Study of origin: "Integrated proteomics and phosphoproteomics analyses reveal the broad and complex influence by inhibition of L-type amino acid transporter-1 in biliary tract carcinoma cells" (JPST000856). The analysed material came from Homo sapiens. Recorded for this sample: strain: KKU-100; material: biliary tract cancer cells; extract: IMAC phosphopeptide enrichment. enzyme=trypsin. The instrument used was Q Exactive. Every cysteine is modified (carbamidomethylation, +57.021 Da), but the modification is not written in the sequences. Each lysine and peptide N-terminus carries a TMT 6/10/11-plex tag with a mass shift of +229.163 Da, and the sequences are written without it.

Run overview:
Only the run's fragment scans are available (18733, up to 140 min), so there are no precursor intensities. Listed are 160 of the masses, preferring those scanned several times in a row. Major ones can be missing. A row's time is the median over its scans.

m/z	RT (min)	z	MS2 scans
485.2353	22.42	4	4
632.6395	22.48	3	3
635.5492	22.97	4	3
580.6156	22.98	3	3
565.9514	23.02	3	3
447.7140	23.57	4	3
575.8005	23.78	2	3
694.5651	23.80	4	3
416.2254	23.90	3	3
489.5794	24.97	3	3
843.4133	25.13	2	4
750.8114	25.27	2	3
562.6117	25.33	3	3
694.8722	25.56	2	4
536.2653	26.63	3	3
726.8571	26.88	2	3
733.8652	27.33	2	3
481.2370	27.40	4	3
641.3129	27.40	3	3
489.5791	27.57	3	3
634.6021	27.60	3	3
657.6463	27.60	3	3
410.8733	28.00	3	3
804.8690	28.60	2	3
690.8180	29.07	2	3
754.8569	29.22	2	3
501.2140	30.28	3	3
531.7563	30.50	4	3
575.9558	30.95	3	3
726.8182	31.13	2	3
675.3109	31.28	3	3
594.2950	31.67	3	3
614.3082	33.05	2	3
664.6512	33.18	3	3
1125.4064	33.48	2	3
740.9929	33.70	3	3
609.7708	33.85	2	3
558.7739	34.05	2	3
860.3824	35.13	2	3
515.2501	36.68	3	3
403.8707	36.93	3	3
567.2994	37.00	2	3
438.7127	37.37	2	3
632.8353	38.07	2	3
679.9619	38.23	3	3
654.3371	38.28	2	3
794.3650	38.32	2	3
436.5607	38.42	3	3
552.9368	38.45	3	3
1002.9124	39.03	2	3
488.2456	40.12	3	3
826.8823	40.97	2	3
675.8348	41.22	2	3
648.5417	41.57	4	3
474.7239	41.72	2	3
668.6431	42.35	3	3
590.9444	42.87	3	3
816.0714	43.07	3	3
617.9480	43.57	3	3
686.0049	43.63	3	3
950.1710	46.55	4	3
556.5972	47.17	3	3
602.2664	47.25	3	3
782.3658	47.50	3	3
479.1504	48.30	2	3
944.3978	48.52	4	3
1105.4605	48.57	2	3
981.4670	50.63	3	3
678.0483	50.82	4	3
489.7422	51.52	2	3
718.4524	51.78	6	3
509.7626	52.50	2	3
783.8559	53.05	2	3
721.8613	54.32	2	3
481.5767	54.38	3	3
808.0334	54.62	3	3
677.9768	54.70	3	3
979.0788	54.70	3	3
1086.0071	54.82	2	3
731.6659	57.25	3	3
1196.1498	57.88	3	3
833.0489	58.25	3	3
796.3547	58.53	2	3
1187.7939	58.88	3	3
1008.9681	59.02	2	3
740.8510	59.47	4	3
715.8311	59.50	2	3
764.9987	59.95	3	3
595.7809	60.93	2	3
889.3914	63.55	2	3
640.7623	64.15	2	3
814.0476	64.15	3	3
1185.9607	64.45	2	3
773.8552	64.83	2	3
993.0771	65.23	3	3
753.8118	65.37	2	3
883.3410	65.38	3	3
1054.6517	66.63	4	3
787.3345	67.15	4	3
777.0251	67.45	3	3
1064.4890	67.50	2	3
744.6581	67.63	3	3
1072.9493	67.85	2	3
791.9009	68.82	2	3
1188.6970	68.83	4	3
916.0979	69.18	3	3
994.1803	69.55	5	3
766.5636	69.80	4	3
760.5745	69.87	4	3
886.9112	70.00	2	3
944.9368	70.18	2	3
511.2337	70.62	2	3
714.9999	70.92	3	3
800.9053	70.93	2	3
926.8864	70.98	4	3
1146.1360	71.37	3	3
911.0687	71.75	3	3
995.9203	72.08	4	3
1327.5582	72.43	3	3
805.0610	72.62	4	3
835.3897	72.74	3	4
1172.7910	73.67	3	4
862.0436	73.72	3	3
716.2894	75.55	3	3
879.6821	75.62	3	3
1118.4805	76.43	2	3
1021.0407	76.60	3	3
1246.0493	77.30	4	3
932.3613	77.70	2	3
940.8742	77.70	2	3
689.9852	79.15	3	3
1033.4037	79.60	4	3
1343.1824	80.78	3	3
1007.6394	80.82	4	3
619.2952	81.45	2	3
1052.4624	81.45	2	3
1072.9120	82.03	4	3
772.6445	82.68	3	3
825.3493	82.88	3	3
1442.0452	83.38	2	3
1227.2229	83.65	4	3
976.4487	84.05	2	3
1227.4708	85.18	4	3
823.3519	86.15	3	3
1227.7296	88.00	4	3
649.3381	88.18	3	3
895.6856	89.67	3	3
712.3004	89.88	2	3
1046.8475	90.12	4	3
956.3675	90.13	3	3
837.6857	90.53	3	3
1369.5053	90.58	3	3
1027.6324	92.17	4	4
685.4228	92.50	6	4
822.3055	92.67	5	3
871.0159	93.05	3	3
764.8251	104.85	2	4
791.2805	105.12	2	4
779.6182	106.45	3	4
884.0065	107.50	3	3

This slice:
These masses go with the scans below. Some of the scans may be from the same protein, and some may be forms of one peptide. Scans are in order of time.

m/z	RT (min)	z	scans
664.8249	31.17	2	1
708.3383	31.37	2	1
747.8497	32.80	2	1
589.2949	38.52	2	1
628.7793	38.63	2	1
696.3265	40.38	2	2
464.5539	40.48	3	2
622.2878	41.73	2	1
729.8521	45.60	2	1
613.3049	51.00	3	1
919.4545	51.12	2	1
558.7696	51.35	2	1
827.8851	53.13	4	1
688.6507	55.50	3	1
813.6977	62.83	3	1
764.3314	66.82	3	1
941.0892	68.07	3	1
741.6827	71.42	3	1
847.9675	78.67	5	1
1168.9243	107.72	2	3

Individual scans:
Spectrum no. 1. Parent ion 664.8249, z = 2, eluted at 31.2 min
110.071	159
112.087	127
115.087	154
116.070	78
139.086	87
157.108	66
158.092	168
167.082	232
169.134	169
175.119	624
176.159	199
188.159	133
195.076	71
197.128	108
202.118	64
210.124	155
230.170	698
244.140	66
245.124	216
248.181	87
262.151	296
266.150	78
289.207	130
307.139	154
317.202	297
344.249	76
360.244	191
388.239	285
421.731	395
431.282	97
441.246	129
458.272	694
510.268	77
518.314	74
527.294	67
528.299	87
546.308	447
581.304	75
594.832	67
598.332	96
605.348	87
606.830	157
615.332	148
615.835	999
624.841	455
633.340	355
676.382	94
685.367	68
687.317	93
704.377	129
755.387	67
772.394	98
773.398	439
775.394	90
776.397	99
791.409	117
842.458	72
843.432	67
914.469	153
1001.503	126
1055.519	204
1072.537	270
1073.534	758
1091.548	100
Peaks accounted for: 175.119 [y1 +R]; 262.151 [y2 +S]; 458.272 [y4 +PV]; 317.202 [b1 +S]; 388.239 [b2 +A]; 546.308 [b4 +AS]; 633.340 [b5 +S]; 704.377 [b6 +A]; 157.108 [y1-18]; 158.092 [y1-17]; 244.140 [y2-18]; 245.124 [y2-17]; 441.246 [y4-17]; 527.294 [y5-98]; 598.332 [y6-98]; 685.367 [y7-98]; 772.394 [y8-98]; 843.432 [y9-98]; 914.469 [y10-98]; 528.299 [b4-18]; 615.332 [b5-18]; 773.398 [b7-98]; 289.207 [a1]; 360.244 [a2]; 431.282 [a3]; 518.314 [a4]; 605.348 [a5]; 676.382 [a6]; 615.835 [p-98^2]; 169.134 [int. PV-28]; 197.128 [int. PV]; 112.087 [Imm-R-17]; 230.170 [intact tag]
Ranked matches:
1) SAASSAS[Phospho]PVSR | 99%

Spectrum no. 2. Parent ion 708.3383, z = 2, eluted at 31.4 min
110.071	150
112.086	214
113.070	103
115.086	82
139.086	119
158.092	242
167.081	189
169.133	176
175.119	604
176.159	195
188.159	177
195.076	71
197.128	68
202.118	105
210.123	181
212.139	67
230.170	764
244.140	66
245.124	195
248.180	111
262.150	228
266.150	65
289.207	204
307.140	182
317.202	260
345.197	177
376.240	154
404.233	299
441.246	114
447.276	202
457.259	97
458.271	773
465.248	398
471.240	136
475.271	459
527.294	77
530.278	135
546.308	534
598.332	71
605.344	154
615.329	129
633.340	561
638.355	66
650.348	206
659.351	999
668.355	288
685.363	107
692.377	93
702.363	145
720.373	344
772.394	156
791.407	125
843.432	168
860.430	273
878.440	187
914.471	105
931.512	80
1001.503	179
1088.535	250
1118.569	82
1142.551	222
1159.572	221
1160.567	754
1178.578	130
Relative to scan 1, the neutral mass is about 87.03 Da heavier. Recurring here: scan 1's b1, y1, y2 and y4. Shifted by that mass: that scan's b2 to 475.271 (b3 here), b4 to 633.340 (b5 here), b5 to 720.373 (b6 here), b6 to 791.407 (b7 here).
Peaks accounted for: 175.119 [y1 +R]; 262.150 [y2 +S]; 458.271 [y4 +PV]; 317.202 [b1 +S]; 404.233 [b2 +S]; 475.271 [b3 +A]; 546.308 [b4 +A]; 633.340 [b5 +S]; 720.373 [b6 +S]; 791.407 [b7 +A]; 158.092 [y1-17]; 244.140 [y2-18]; 245.124 [y2-17]; 441.246 [y4-17]; 527.294 [y5-98]; 598.332 [y6-98]; 685.363 [y7-98]; 772.394 [y8-98]; 843.432 [y9-98]; 914.471 [y10-98]; 1001.503 [y11-98]; 457.259 [b3-18]; 615.329 [b5-18]; 702.363 [b6-18]; 860.430 [b8-98]; 289.207 [a1]; 376.240 [a2]; 447.276 [a3]; 605.344 [a5]; 692.377 [a6]; 659.351 [p-98^2]; 169.133 [int. PV-28]; 197.128 [int. PV]; 112.086 [Imm-R-17]; 230.170 [intact tag]
Ranked matches:
1) SSAASSAS[Phospho]PVSR | 99%

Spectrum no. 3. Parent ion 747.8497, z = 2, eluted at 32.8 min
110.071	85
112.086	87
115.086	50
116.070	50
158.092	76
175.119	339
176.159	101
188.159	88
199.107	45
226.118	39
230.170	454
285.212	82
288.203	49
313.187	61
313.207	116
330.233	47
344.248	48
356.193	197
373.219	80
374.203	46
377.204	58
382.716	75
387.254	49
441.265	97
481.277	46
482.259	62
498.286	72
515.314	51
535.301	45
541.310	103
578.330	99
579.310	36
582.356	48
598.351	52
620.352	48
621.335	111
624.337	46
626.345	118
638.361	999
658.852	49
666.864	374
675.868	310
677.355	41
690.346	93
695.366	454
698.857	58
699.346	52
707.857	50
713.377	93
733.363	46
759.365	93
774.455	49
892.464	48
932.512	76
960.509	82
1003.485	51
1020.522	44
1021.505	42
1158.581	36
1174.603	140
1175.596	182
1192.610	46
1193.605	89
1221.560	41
Peaks accounted for: 175.119 [y1 +R]; 373.219 [y3 +PT]; 541.310 [y5 +PA]; 638.361 [y6 +P]; 377.204 [b1 +M[Oxidation]]; 690.346 [b4 +QGQ]; 158.092 [y1-17]; 356.193 [y3-17]; 620.352 [y6-18]; 621.335 [y6-17]; 892.464 [y9-98]; 1020.522 [y10-98]; 441.265 [b2-64]; 498.286 [b3-64]; 626.345 [b4-64]; 759.365 [b5-98]; 698.857 [p-98^2]; 112.086 [Imm-R-17]; 230.170 [intact tag]
Ranked matches:
1) M[Oxidation]QGQS[Phospho]PPAPTR | 99%

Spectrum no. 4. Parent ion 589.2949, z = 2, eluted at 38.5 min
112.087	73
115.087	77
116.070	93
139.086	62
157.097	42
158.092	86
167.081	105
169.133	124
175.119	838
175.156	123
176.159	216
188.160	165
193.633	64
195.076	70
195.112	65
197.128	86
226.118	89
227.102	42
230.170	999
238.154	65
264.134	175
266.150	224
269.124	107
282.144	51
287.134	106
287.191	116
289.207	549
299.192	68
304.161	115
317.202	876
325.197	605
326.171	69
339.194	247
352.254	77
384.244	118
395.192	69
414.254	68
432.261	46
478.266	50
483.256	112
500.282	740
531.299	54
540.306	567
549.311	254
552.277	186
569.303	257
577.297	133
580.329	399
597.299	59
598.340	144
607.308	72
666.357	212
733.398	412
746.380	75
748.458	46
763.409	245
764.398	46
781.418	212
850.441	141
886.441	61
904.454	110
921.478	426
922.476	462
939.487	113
Peaks accounted for: 175.119 [y1 +R]; 304.161 [y2 +E]; 500.282 [y4 +PV]; 317.202 [b1 +S]; 414.254 [b2 +P]; 158.092 [y1-17]; 287.134 [y2-17]; 483.256 [y4-17]; 569.303 [y5-98]; 666.357 [y6-98]; 763.409 [y7-98]; 580.329 [b4-98]; 289.207 [a1]; 540.306 [p-98^2]; 169.133 [int. PV-28]; 195.112 [int. PP]; 197.128 [int. PV]; 326.171 [int. PVE]; 112.087 [Imm-R-17]; 230.170 [intact tag]
Ranked matches:
1) SPPS[Phospho]PVER | 99%

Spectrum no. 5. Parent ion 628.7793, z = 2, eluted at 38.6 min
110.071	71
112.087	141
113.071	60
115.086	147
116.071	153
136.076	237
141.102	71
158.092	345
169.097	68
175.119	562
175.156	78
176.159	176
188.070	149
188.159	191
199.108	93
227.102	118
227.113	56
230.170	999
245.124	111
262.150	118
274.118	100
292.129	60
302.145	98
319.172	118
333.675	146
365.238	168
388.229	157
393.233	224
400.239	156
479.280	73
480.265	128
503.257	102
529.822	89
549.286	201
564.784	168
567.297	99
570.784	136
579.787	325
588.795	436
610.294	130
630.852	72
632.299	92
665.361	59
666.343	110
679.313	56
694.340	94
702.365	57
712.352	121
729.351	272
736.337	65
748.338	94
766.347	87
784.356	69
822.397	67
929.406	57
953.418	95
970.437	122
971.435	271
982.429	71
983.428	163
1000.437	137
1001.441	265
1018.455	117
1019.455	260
Peaks accounted for: 175.119 [y1 +R]; 262.150 [y2 +S]; 319.172 [y3 +G]; 610.294 [y5 +YQ]; 393.233 [b1 +Y]; 480.265 [b2 +S]; 158.092 [y1-17]; 245.124 [y2-17]; 302.145 [y3-17]; 679.313 [y6-98]; 766.347 [y7-98]; 549.286 [b3-98]; 712.352 [b4-98]; 365.238 [a1]; 579.787 [p-98^2]; 112.087 [Imm-R-17]; 136.076 [Imm-Y]; 230.170 [intact tag]
Ranked matches:
1) YSS[Phospho]YQGSR | 99%

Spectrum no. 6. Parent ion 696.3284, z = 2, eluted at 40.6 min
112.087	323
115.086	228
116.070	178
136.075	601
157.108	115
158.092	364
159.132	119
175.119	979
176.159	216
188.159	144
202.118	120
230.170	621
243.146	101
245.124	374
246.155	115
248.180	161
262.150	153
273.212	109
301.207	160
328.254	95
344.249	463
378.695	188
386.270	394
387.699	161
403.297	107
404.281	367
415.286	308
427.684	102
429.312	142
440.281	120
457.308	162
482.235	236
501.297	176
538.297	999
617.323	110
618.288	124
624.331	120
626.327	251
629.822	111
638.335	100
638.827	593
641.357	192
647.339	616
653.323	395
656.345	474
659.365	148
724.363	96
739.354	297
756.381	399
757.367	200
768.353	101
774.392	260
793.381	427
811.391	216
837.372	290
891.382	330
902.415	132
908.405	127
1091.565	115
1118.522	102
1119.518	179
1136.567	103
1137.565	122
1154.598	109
Peaks accounted for: 175.119 [y1 +R]; 262.150 [y2 +S]; 538.297 [y4 +YL]; 653.323 [y5 +D]; 768.353 [y6 +D]; 301.207 [b1 +A]; 457.308 [b2 +R]; 427.684 [b5^2 +S[Phospho]DD]; 157.108 [y1-18]; 158.092 [y1-17]; 245.124 [y2-17]; 837.372 [y7-98]; 440.281 [b2-17]; 641.357 [b4-98]; 756.381 [b5-98]; 378.695 [b5-98^2]; 273.212 [a1]; 429.312 [a2]; 647.339 [p-98^2]; 112.087 [Imm-R-17]; 136.075 [Imm-Y]; 230.170 [intact tag]
Ranked matches:
1) ARS[Phospho]DDYLSR | 99%

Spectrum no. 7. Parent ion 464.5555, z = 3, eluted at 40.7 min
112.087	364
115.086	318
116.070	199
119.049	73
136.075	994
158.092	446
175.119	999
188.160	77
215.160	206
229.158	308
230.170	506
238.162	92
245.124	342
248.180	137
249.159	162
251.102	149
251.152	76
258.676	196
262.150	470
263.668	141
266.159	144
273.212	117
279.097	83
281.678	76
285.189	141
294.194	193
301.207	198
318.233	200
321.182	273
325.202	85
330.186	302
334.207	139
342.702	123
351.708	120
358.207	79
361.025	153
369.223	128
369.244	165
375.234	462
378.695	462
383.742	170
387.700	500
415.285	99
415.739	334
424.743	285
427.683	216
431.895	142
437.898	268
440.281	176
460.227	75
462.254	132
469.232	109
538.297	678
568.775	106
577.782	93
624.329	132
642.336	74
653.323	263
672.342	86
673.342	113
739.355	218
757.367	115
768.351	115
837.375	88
The same neutral mass as scan 6, in a different charge state and at about the same time. Shared peaks include scan 6's b1, b5^2, y1, y2, y4, y5 and y6.
Peaks accounted for: 175.119 [y1 +R]; 262.150 [y2 +S]; 375.234 [y3 +L]; 538.297 [y4 +Y]; 653.323 [y5 +D]; 768.351 [y6 +D]; 301.207 [b1 +A]; 229.158 [b2^2 +R]; 427.683 [b5^2 +S[Phospho]DD]; 158.092 [y1-17]; 245.124 [y2-17]; 358.207 [y3-17]; 837.375 [y7-98]; 440.281 [b2-17]; 263.668 [b3-98^2]; 321.182 [b4-98^2]; 378.695 [b5-98^2]; 460.227 [b6-98^2]; 273.212 [a1]; 431.895 [p-98^3]; 251.102 [int. DY-28]; 279.097 [int. DY]; 112.087 [Imm-R-17]; 136.075 [Imm-Y]; 230.170 [intact tag]
Ranked matches:
1) ARS[Phospho]DDYLSR | 99%

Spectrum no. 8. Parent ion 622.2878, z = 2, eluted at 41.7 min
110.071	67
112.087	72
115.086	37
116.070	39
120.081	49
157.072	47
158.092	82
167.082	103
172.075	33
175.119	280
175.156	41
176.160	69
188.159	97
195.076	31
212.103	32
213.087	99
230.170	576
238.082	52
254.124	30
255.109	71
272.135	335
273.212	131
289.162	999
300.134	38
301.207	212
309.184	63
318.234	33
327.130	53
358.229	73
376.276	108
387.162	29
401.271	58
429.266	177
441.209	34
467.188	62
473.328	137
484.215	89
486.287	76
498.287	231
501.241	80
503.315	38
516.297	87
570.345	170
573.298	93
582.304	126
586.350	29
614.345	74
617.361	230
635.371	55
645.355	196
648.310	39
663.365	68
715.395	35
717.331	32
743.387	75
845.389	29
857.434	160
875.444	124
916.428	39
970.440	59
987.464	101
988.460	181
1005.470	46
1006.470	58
Peaks accounted for: 175.119 [y1 +R]; 289.162 [y2 +N]; 501.241 [y4 +PD]; 648.310 [y5 +F]; 301.207 [b1 +A]; 429.266 [b2 +Q]; 158.092 [y1-17]; 272.135 [y2-17]; 387.162 [y3-17]; 484.215 [y4-17]; 717.331 [y6-98]; 845.389 [y7-98]; 498.287 [b3-98]; 645.355 [b4-98]; 857.434 [b6-98]; 273.212 [a1]; 401.271 [a2]; 573.298 [p-98^2]; 213.087 [int. PD]; 327.130 [int. PDN]; 112.087 [Imm-R-17]; 120.081 [Imm-F]; 230.170 [intact tag]
Ranked matches:
1) AQS[Phospho]FPDNR | 99%

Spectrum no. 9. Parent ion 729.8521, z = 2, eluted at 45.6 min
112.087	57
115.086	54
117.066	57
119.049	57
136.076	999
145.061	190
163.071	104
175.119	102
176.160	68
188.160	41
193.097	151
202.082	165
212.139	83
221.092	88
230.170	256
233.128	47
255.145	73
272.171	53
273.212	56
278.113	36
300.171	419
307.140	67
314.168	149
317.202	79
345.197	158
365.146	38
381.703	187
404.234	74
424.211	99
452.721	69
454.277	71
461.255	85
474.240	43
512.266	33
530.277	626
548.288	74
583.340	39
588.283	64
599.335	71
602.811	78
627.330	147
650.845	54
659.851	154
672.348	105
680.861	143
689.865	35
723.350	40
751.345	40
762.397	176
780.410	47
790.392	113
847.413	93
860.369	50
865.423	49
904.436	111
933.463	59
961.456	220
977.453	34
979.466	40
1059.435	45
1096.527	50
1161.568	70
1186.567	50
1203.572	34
Peaks accounted for: 175.119 [y1 +R]; 272.171 [y2 +P]; 345.197 [b1 +D]; 474.240 [b2 +E]; 588.283 [b3 +N]; 751.345 [b4 +Y]; 255.145 [y2-17]; 454.277 [y4-98]; 317.202 [a1]; 723.350 [a4]; 680.861 [p-98^2]; 112.087 [Imm-R-17]; 136.076 [Imm-Y]; 230.170 [intact tag]
Ranked matches:
1) DENYRS[Phospho]LPR | 99%

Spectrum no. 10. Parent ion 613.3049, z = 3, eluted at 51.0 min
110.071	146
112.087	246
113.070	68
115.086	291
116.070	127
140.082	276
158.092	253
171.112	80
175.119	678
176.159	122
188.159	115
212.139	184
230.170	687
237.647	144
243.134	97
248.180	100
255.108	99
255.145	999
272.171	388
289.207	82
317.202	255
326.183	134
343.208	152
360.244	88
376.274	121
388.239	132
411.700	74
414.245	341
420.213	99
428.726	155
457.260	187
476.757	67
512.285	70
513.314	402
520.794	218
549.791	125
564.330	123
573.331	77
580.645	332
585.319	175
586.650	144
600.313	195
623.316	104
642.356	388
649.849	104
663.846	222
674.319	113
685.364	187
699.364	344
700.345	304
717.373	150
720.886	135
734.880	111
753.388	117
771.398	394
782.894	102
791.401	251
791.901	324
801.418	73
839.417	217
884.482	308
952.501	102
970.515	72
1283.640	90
Peaks accounted for: 175.119 [y1 +R]; 272.171 [y2 +P]; 343.208 [y3 +A]; 414.245 [y4 +A]; 513.314 [y5 +V]; 642.356 [y6 +E]; 771.398 [y7 +E]; 884.482 [y8 +L]; 520.794 [y9^2 +R]; 317.202 [b1 +S]; 388.239 [b2 +A]; 158.092 [y1-17]; 255.145 [y2-17]; 326.183 [y3-17]; 753.388 [y7-18]; 512.285 [y9-17^2]; 457.260 [b3-98]; 585.319 [b4-98]; 700.345 [b5-98]; 428.726 [b6-98^2]; 549.791 [b8-98^2]; 663.846 [b10-98^2]; 699.364 [b11-98^2]; 734.880 [b12-98^2]; 289.207 [a1]; 360.244 [a2]; 580.645 [p-98^3]; 171.112 [int. VA]; 243.134 [int. LE]; 112.087 [Imm-R-17]; 230.170 [intact tag]
Ranked matches:
1) SAS[Phospho]QDRLEEVAAPR | 98%

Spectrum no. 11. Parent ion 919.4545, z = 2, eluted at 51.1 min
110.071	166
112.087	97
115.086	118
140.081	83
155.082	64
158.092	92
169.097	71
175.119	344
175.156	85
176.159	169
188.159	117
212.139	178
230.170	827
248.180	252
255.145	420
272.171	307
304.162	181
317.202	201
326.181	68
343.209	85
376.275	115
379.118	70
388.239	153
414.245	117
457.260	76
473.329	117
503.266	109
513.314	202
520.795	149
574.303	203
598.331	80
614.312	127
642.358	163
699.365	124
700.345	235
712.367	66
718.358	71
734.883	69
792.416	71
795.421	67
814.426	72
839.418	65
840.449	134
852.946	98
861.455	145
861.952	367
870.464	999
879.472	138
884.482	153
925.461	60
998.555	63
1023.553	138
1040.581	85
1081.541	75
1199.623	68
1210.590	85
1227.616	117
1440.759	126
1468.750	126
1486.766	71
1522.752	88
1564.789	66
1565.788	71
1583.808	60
The same neutral mass as scan 10, at another charge and at about the same time. Shared peaks include that scan's y1, y2, y3, y4, y5, y6, y8 and y9^2.
Peaks accounted for: 175.119 [y1 +R]; 272.171 [y2 +P]; 343.209 [y3 +A]; 414.245 [y4 +A]; 513.314 [y5 +V]; 642.358 [y6 +E]; 884.482 [y8 +LE]; 1040.581 [y9 +R]; 520.795 [y9^2]; 317.202 [b1 +S]; 388.239 [b2 +A]; 158.092 [y1-17]; 255.145 [y2-17]; 326.181 [y3-17]; 1023.553 [y9-17]; 712.367 [y13-98^2]; 457.260 [b3-98]; 700.345 [b5-98]; 1227.616 [b9-98]; 614.312 [b9-98^2]; 699.365 [b11-98^2]; 1468.750 [b12-98]; 734.883 [b12-98^2]; 870.464 [p-98^2]; 169.097 [int. AP]; 112.087 [Imm-R-17]; 230.170 [intact tag]
Ranked matches:
1) SAS[Phospho]QDRLEEVAAPR | 99%

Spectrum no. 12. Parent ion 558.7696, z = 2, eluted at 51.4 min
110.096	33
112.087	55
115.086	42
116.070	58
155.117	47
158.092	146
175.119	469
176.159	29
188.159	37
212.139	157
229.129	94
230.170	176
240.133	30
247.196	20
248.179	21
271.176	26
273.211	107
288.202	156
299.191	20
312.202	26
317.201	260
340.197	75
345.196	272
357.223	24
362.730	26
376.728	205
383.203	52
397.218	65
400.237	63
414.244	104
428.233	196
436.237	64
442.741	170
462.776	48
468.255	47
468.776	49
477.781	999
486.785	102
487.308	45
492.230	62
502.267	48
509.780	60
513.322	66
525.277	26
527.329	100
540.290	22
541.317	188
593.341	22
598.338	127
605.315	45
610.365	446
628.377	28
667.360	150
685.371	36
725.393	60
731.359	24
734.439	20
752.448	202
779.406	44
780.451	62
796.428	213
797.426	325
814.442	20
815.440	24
Peaks accounted for: 175.119 [y1 +R]; 288.202 [y2 +L]; 345.196 [b1 +D]; 492.230 [b2 +M[Oxidation]]; 605.315 [b3 +L]; 158.092 [y1-17]; 271.176 [y2-17]; 357.223 [y3-98]; 414.244 [y4-98]; 527.329 [y5-98]; 428.233 [b2-64]; 541.317 [b3-64]; 598.338 [b4-64]; 731.359 [b5-98]; 317.201 [a1]; 509.780 [p-98^2]; 112.087 [Imm-R-17]; 230.170 [intact tag]
Ranked matches:
1) DM[Oxidation]LGS[Phospho]LR | 99%

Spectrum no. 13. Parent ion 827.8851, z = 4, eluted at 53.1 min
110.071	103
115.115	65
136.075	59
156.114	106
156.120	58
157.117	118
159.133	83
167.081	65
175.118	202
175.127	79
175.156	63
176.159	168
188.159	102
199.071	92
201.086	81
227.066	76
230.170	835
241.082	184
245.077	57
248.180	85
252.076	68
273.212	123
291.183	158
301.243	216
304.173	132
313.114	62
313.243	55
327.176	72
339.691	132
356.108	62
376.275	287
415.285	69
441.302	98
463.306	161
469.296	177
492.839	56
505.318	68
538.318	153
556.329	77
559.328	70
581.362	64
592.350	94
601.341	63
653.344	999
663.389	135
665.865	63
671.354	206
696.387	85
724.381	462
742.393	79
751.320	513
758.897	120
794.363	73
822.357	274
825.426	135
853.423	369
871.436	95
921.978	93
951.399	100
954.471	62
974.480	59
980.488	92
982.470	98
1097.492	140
Peaks accounted for: none made
Ranked matches: no reliable match

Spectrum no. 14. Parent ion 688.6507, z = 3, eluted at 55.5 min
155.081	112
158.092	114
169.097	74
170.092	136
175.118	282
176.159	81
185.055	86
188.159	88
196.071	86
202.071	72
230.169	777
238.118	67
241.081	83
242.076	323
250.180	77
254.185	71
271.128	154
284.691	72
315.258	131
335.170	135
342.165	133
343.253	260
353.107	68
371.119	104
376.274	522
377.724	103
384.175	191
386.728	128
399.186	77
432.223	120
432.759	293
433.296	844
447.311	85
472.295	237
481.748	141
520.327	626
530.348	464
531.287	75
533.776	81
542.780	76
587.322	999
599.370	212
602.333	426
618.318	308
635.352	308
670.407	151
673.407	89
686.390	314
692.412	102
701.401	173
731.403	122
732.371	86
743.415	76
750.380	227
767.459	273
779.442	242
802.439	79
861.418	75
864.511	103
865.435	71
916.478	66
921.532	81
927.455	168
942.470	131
Peaks accounted for: 175.118 [y1 +R]; 432.223 [y3 +QE]; 531.287 [y4 +V]; 618.318 [y5 +S]; 731.403 [y6 +L]; 802.439 [y7 +A]; 916.478 [y8 +N]; 343.253 [b1 +L]; 250.180 [b2^2 +R]; 158.092 [y1-17]; 284.691 [b3-98^2]; 377.724 [b5-98^2]; 315.258 [a1]; 230.169 [intact tag]
Ranked matches:
1) LRS[Phospho]ADS[Phospho]ENALSVQER | 90%

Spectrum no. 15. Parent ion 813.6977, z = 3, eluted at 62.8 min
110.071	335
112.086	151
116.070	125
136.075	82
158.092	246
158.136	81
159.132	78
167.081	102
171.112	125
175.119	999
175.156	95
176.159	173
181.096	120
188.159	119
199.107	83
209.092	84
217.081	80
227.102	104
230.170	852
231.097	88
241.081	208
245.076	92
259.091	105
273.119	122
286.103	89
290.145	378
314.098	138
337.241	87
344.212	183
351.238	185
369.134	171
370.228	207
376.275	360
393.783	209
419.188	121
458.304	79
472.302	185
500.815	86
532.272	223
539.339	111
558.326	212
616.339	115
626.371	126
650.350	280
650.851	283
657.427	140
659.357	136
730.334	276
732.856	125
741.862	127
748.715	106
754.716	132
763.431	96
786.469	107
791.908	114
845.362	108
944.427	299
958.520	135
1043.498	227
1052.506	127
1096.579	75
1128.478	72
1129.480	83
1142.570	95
Peaks accounted for: 175.119 [y1 +R]; 290.145 [y2 +D]; 419.188 [y3 +E]; 532.272 [y4 +L]; 344.212 [b1 +N]; 351.238 [b2^2 +K]; 472.302 [b4^2 +LE]; 500.815 [b5^2 +G]; 558.326 [b6^2 +D]; 158.092 [y1-17]; 273.119 [y2-17]; 730.334 [y6-98]; 845.362 [y7-98]; 944.427 [y8-98]; 650.350 [b8-98^2]; 112.086 [Imm-R-17]; 230.170 [intact tag]; 650.851 [b8-98^2 13C]
Ranked matches:
1) NKLEGDS[Phospho]DVDS[Phospho]ELEDR | 99%

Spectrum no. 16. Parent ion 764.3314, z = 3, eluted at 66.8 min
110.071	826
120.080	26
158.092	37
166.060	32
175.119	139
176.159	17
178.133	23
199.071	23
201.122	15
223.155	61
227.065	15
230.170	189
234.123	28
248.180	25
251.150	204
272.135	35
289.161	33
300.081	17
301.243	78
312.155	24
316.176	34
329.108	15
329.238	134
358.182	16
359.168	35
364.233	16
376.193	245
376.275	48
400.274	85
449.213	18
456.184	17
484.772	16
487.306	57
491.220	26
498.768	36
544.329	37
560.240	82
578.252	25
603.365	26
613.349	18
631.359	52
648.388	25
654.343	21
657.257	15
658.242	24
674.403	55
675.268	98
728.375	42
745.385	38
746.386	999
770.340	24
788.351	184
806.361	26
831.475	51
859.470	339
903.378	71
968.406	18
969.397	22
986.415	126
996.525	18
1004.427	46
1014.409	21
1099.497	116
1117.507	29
Peaks accounted for: 175.119 [y1 +R]; 289.161 [y2 +N]; 376.193 [y3 +S]; 491.220 [y4 +D]; 329.238 [b1 +V]; 400.274 [b2 +A]; 487.306 [b3 +S]; 544.329 [b4 +G]; 631.359 [b5 +S]; 746.386 [b6 +D]; 859.470 [b7 +L]; 996.525 [b8 +H]; 498.768 [b8^2]; 158.092 [y1-17]; 272.135 [y2-17]; 358.182 [y3-18]; 359.168 [y3-17]; 560.240 [y5-98]; 675.268 [y6-98]; 788.351 [y7-98]; 903.378 [y8-98]; 613.349 [b5-18]; 728.375 [b6-18]; 654.343 [b11-98^2]; 301.243 [a1]; 603.365 [a5]; 831.475 [a7]; 223.155 [int. LH-28]; 251.150 [int. LH]; 364.233 [int. LHL]; 110.071 [Imm-H]; 230.170 [intact tag]
Ranked matches:
1) VASGSDLHLT[Phospho]DIDS[Phospho]DSNR | 99%

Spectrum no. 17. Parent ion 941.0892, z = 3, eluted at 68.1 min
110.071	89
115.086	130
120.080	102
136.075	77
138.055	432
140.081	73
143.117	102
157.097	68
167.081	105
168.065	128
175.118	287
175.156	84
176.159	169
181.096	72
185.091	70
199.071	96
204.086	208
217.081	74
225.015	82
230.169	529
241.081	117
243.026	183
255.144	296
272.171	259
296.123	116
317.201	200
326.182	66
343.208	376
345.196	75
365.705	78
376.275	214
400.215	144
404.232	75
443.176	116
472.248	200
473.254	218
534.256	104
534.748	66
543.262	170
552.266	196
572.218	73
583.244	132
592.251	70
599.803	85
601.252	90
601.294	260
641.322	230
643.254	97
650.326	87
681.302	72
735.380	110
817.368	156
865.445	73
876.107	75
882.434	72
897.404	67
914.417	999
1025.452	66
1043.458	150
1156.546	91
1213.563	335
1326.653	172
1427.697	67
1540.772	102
Peaks accounted for: 175.118 [y1 +R]; 272.171 [y2 +P]; 343.208 [y3 +A]; 472.248 [y4 +E]; 601.294 [y5 +E]; 817.368 [y7 +SE]; 914.417 [y8 +P]; 1043.458 [y9 +E]; 1156.546 [y10 +L]; 1213.563 [y11 +G]; 1326.653 [y12 +L]; 1427.697 [y13 +T]; 1540.772 [y14 +L]; 317.201 [b1 +S]; 404.232 [b2 +S]; 255.144 [y2-17]; 326.182 [y3-17]; 1025.452 [y9-18]; 473.254 [b3-98]; 365.705 [b5-98^2]; 897.404 [b6-98]; 592.251 [b10-98^2]; 157.097 [int. PS-28]; 167.081 [int. PS-18]; 185.091 [int. PS]; 199.071 [int. SE-18]; 217.081 [int. SE]; 443.176 [int. EPSE]; 572.218 [int. PSEEE]; 643.254 [int. PSEEEA]; 230.169 [intact tag]
Ranked matches:
1) SSS[Phospho]TRS[Phospho]GGGDLTLGLEPSEEEAPR | 60%
2) SSST[Phospho]RS[Phospho]GGGDLTLGLEPSEEEAPR | 20%
3) SSS[Phospho]TRSGGGDLT[Phospho]LGLEPSEEEAPR | 5%
Too few site-determining ions to place the modification firmly.

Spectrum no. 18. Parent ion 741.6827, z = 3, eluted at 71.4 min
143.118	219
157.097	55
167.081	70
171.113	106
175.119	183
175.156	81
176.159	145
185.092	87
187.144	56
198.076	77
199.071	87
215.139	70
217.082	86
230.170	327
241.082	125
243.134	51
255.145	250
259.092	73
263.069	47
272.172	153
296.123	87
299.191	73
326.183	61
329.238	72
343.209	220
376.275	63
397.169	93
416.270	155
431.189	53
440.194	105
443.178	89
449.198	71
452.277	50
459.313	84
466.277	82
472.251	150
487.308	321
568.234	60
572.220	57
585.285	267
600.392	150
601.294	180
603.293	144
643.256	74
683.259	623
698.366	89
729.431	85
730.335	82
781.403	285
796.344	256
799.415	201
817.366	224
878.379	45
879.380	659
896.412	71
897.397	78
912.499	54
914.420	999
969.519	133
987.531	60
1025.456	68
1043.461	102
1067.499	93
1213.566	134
Peaks accounted for: 175.119 [y1 +R]; 272.172 [y2 +P]; 343.209 [y3 +A]; 472.251 [y4 +E]; 601.294 [y5 +E]; 730.335 [y6 +E]; 817.366 [y7 +S]; 914.420 [y8 +P]; 1043.461 [y9 +E]; 1213.566 [y11 +GL]; 397.169 [b1 +S[Phospho]]; 568.234 [b4 +GGG]; 683.259 [b5 +D]; 796.344 [b6 +L]; 897.397 [b7 +T]; 1067.499 [b9 +LG]; 255.145 [y2-17]; 326.183 [y3-17]; 896.412 [y8-18]; 449.198 [y8-17^2]; 1025.456 [y9-18]; 585.285 [b5-98]; 698.366 [b6-98]; 799.415 [b7-98]; 879.380 [b7-18]; 912.499 [b8-98]; 969.519 [b9-98]; 143.118 [int. LG-28]; 157.097 [int. PS-28]; 167.081 [int. PS-18]; 171.113 [int. LG]; 185.092 [int. PS]; 187.144 [int. LT-28]; 199.071 [int. SE-18]; 215.139 [int. LT]; 217.082 [int. SE]; 241.082 [int. EE-18]; 243.134 [int. LE]; 259.092 [int. EE]; 443.178 [int. EPSE]; 572.220 [int. PSEEE]; 643.256 [int. PSEEEA]; 230.170 [intact tag]
Ranked matches:
1) S[Phospho]GGGDLTLGLEPSEEEAPR | 99%

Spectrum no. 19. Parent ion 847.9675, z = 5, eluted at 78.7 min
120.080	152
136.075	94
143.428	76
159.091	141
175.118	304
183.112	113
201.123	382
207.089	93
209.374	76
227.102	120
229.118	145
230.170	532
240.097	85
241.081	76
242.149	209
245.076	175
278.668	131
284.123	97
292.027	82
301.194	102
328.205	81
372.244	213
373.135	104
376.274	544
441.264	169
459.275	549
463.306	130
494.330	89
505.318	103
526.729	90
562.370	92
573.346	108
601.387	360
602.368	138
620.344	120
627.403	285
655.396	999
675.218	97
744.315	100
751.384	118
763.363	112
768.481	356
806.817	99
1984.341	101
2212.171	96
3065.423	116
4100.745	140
Peaks accounted for: 175.118 [y1 +R]; 573.346 [y4 +ELR]; 372.244 [b2 +AA]; 459.275 [b3 +S]; 655.396 [b5 +PV]; 768.481 [b6 +L]; 441.264 [b3-18]; 627.403 [a5]; 373.135 [int. QED]; 230.170 [intact tag]
Ranked matches:
1) AASPVLQEDIDIEGVQS[Phospho]EGQDN[Deamidated]GAEDS[Phospho]GDTEDELRR via the M+1 peak | 25%
2) AASPVLQEDIDIEGVQS[Phospho]EGQDNGAEDS[Phospho]GDTEDELRR via the M+2 peak | 15%
3) AASPVLQEDIDIEGVQS[Phospho]EGQDNGAEDSGDT[Phospho]EDELRR via the M+2 peak | 10%
4) AASPVLQEDIDIEGVQSEGQDNGAEDS[Phospho]GDT[Phospho]EDELRR via the M+2 peak | 5%
5) another sequence or form | 45%

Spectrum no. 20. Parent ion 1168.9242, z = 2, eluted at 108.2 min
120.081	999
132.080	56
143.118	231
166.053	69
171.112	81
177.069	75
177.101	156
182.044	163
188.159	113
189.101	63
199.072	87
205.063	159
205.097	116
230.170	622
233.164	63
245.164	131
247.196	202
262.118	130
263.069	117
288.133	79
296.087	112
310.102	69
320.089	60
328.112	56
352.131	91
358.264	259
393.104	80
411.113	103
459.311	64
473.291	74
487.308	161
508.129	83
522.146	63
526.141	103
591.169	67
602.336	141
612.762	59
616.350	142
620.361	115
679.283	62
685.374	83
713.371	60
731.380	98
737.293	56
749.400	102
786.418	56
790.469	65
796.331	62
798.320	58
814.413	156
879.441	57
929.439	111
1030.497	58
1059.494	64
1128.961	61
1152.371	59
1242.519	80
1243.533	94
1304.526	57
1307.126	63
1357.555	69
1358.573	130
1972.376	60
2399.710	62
Peaks accounted for: none made
Ranked matches: unidentified

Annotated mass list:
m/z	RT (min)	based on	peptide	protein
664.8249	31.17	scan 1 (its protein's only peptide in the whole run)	SAASSAS[Phospho]PVSR	XRCC1 (rests on one peptide)
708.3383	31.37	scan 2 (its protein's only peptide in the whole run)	SSAASSAS[Phospho]PVSR	XRCC1 (rests on one peptide)
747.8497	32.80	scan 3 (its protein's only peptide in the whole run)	M[Oxidation]QGQS[Phospho]PPAPTR	CKAP5 (rests on one peptide)
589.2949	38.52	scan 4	SPPS[Phospho]PVER	AKAP12
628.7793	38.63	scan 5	YSS[Phospho]YQGSR	PARD3
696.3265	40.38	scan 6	ARS[Phospho]DDYLSR	ARHGAP23
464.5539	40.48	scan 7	ARS[Phospho]DDYLSR	ARHGAP23
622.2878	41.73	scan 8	AQS[Phospho]FPDNR	MAP3K3
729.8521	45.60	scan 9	DENYRS[Phospho]LPR	PARD3
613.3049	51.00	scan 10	SAS[Phospho]QDRLEEVAAPR	ARHGAP23
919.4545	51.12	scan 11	SAS[Phospho]QDRLEEVAAPR	ARHGAP23
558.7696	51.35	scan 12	DM[Oxidation]LGS[Phospho]LR	CDC42EP4
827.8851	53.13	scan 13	unknown	-
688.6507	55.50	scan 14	LRS[Phospho]ADS[Phospho]ENALSVQER	MAP3K3
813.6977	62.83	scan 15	NKLEGDS[Phospho]DVDS[Phospho]ELEDR	MYO18A
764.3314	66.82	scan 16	VASGSDLHLT[Phospho]DIDS[Phospho]DSNR	MYO18A
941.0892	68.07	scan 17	SSS[Phospho]TRS[Phospho]GGGDLTLGLEPSEEEAPR (site uncertain)	ERBB2
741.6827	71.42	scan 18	S[Phospho]GGGDLTLGLEPSEEEAPR	ERBB2
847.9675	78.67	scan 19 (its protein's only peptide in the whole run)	AASPVLQEDIDIEGVQS[Phospho]EGQDN[Deamidated]GAEDS[Phospho]GDTEDELRR via the M+1 peak (only a guess)	XRCC1, if the peptide is right (rests on one peptide)
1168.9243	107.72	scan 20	unknown	-

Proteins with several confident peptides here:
- Scans 1 and 2: 2 peptides of DNA repair protein XRCC1 (XRCC1, P18887). These scans cover residues 219-230 of its 633 residues. Scan 19 may belong here too.
- Scans 5 and 9: 2 peptides of Partitioning defective 3 homolog (PARD3, Q8TEW0). These scans cover residues 196-204 and 1259-1266 of its 1356 residues.
- Scans 6, 7, 10 and 11: 2 peptides of Rho GTPase-activating protein 23 (ARHGAP23, Q9P227). These scans cover residues 314-327 and 349-357 of its 1491 residues.
- Scans 8 and 14: 2 peptides of Mitogen-activated protein kinase kinase kinase 3 (MAP3K3, Q99759). These scans cover residues 248-255 and 335-349 of its 626 residues.
- Scans 15 and 16: 2 peptides of Unconventional myosin-XVIIIa (MYO18A, Q92614). These scans cover residues 70-87 and 1964-1979 of its 2054 residues.
- Scans 17 and 18: 2 peptides of Receptor tyrosine-protein kinase erbB-2 (ERBB2, P04626). These scans cover residues 1049-1072 of its 1255 residues.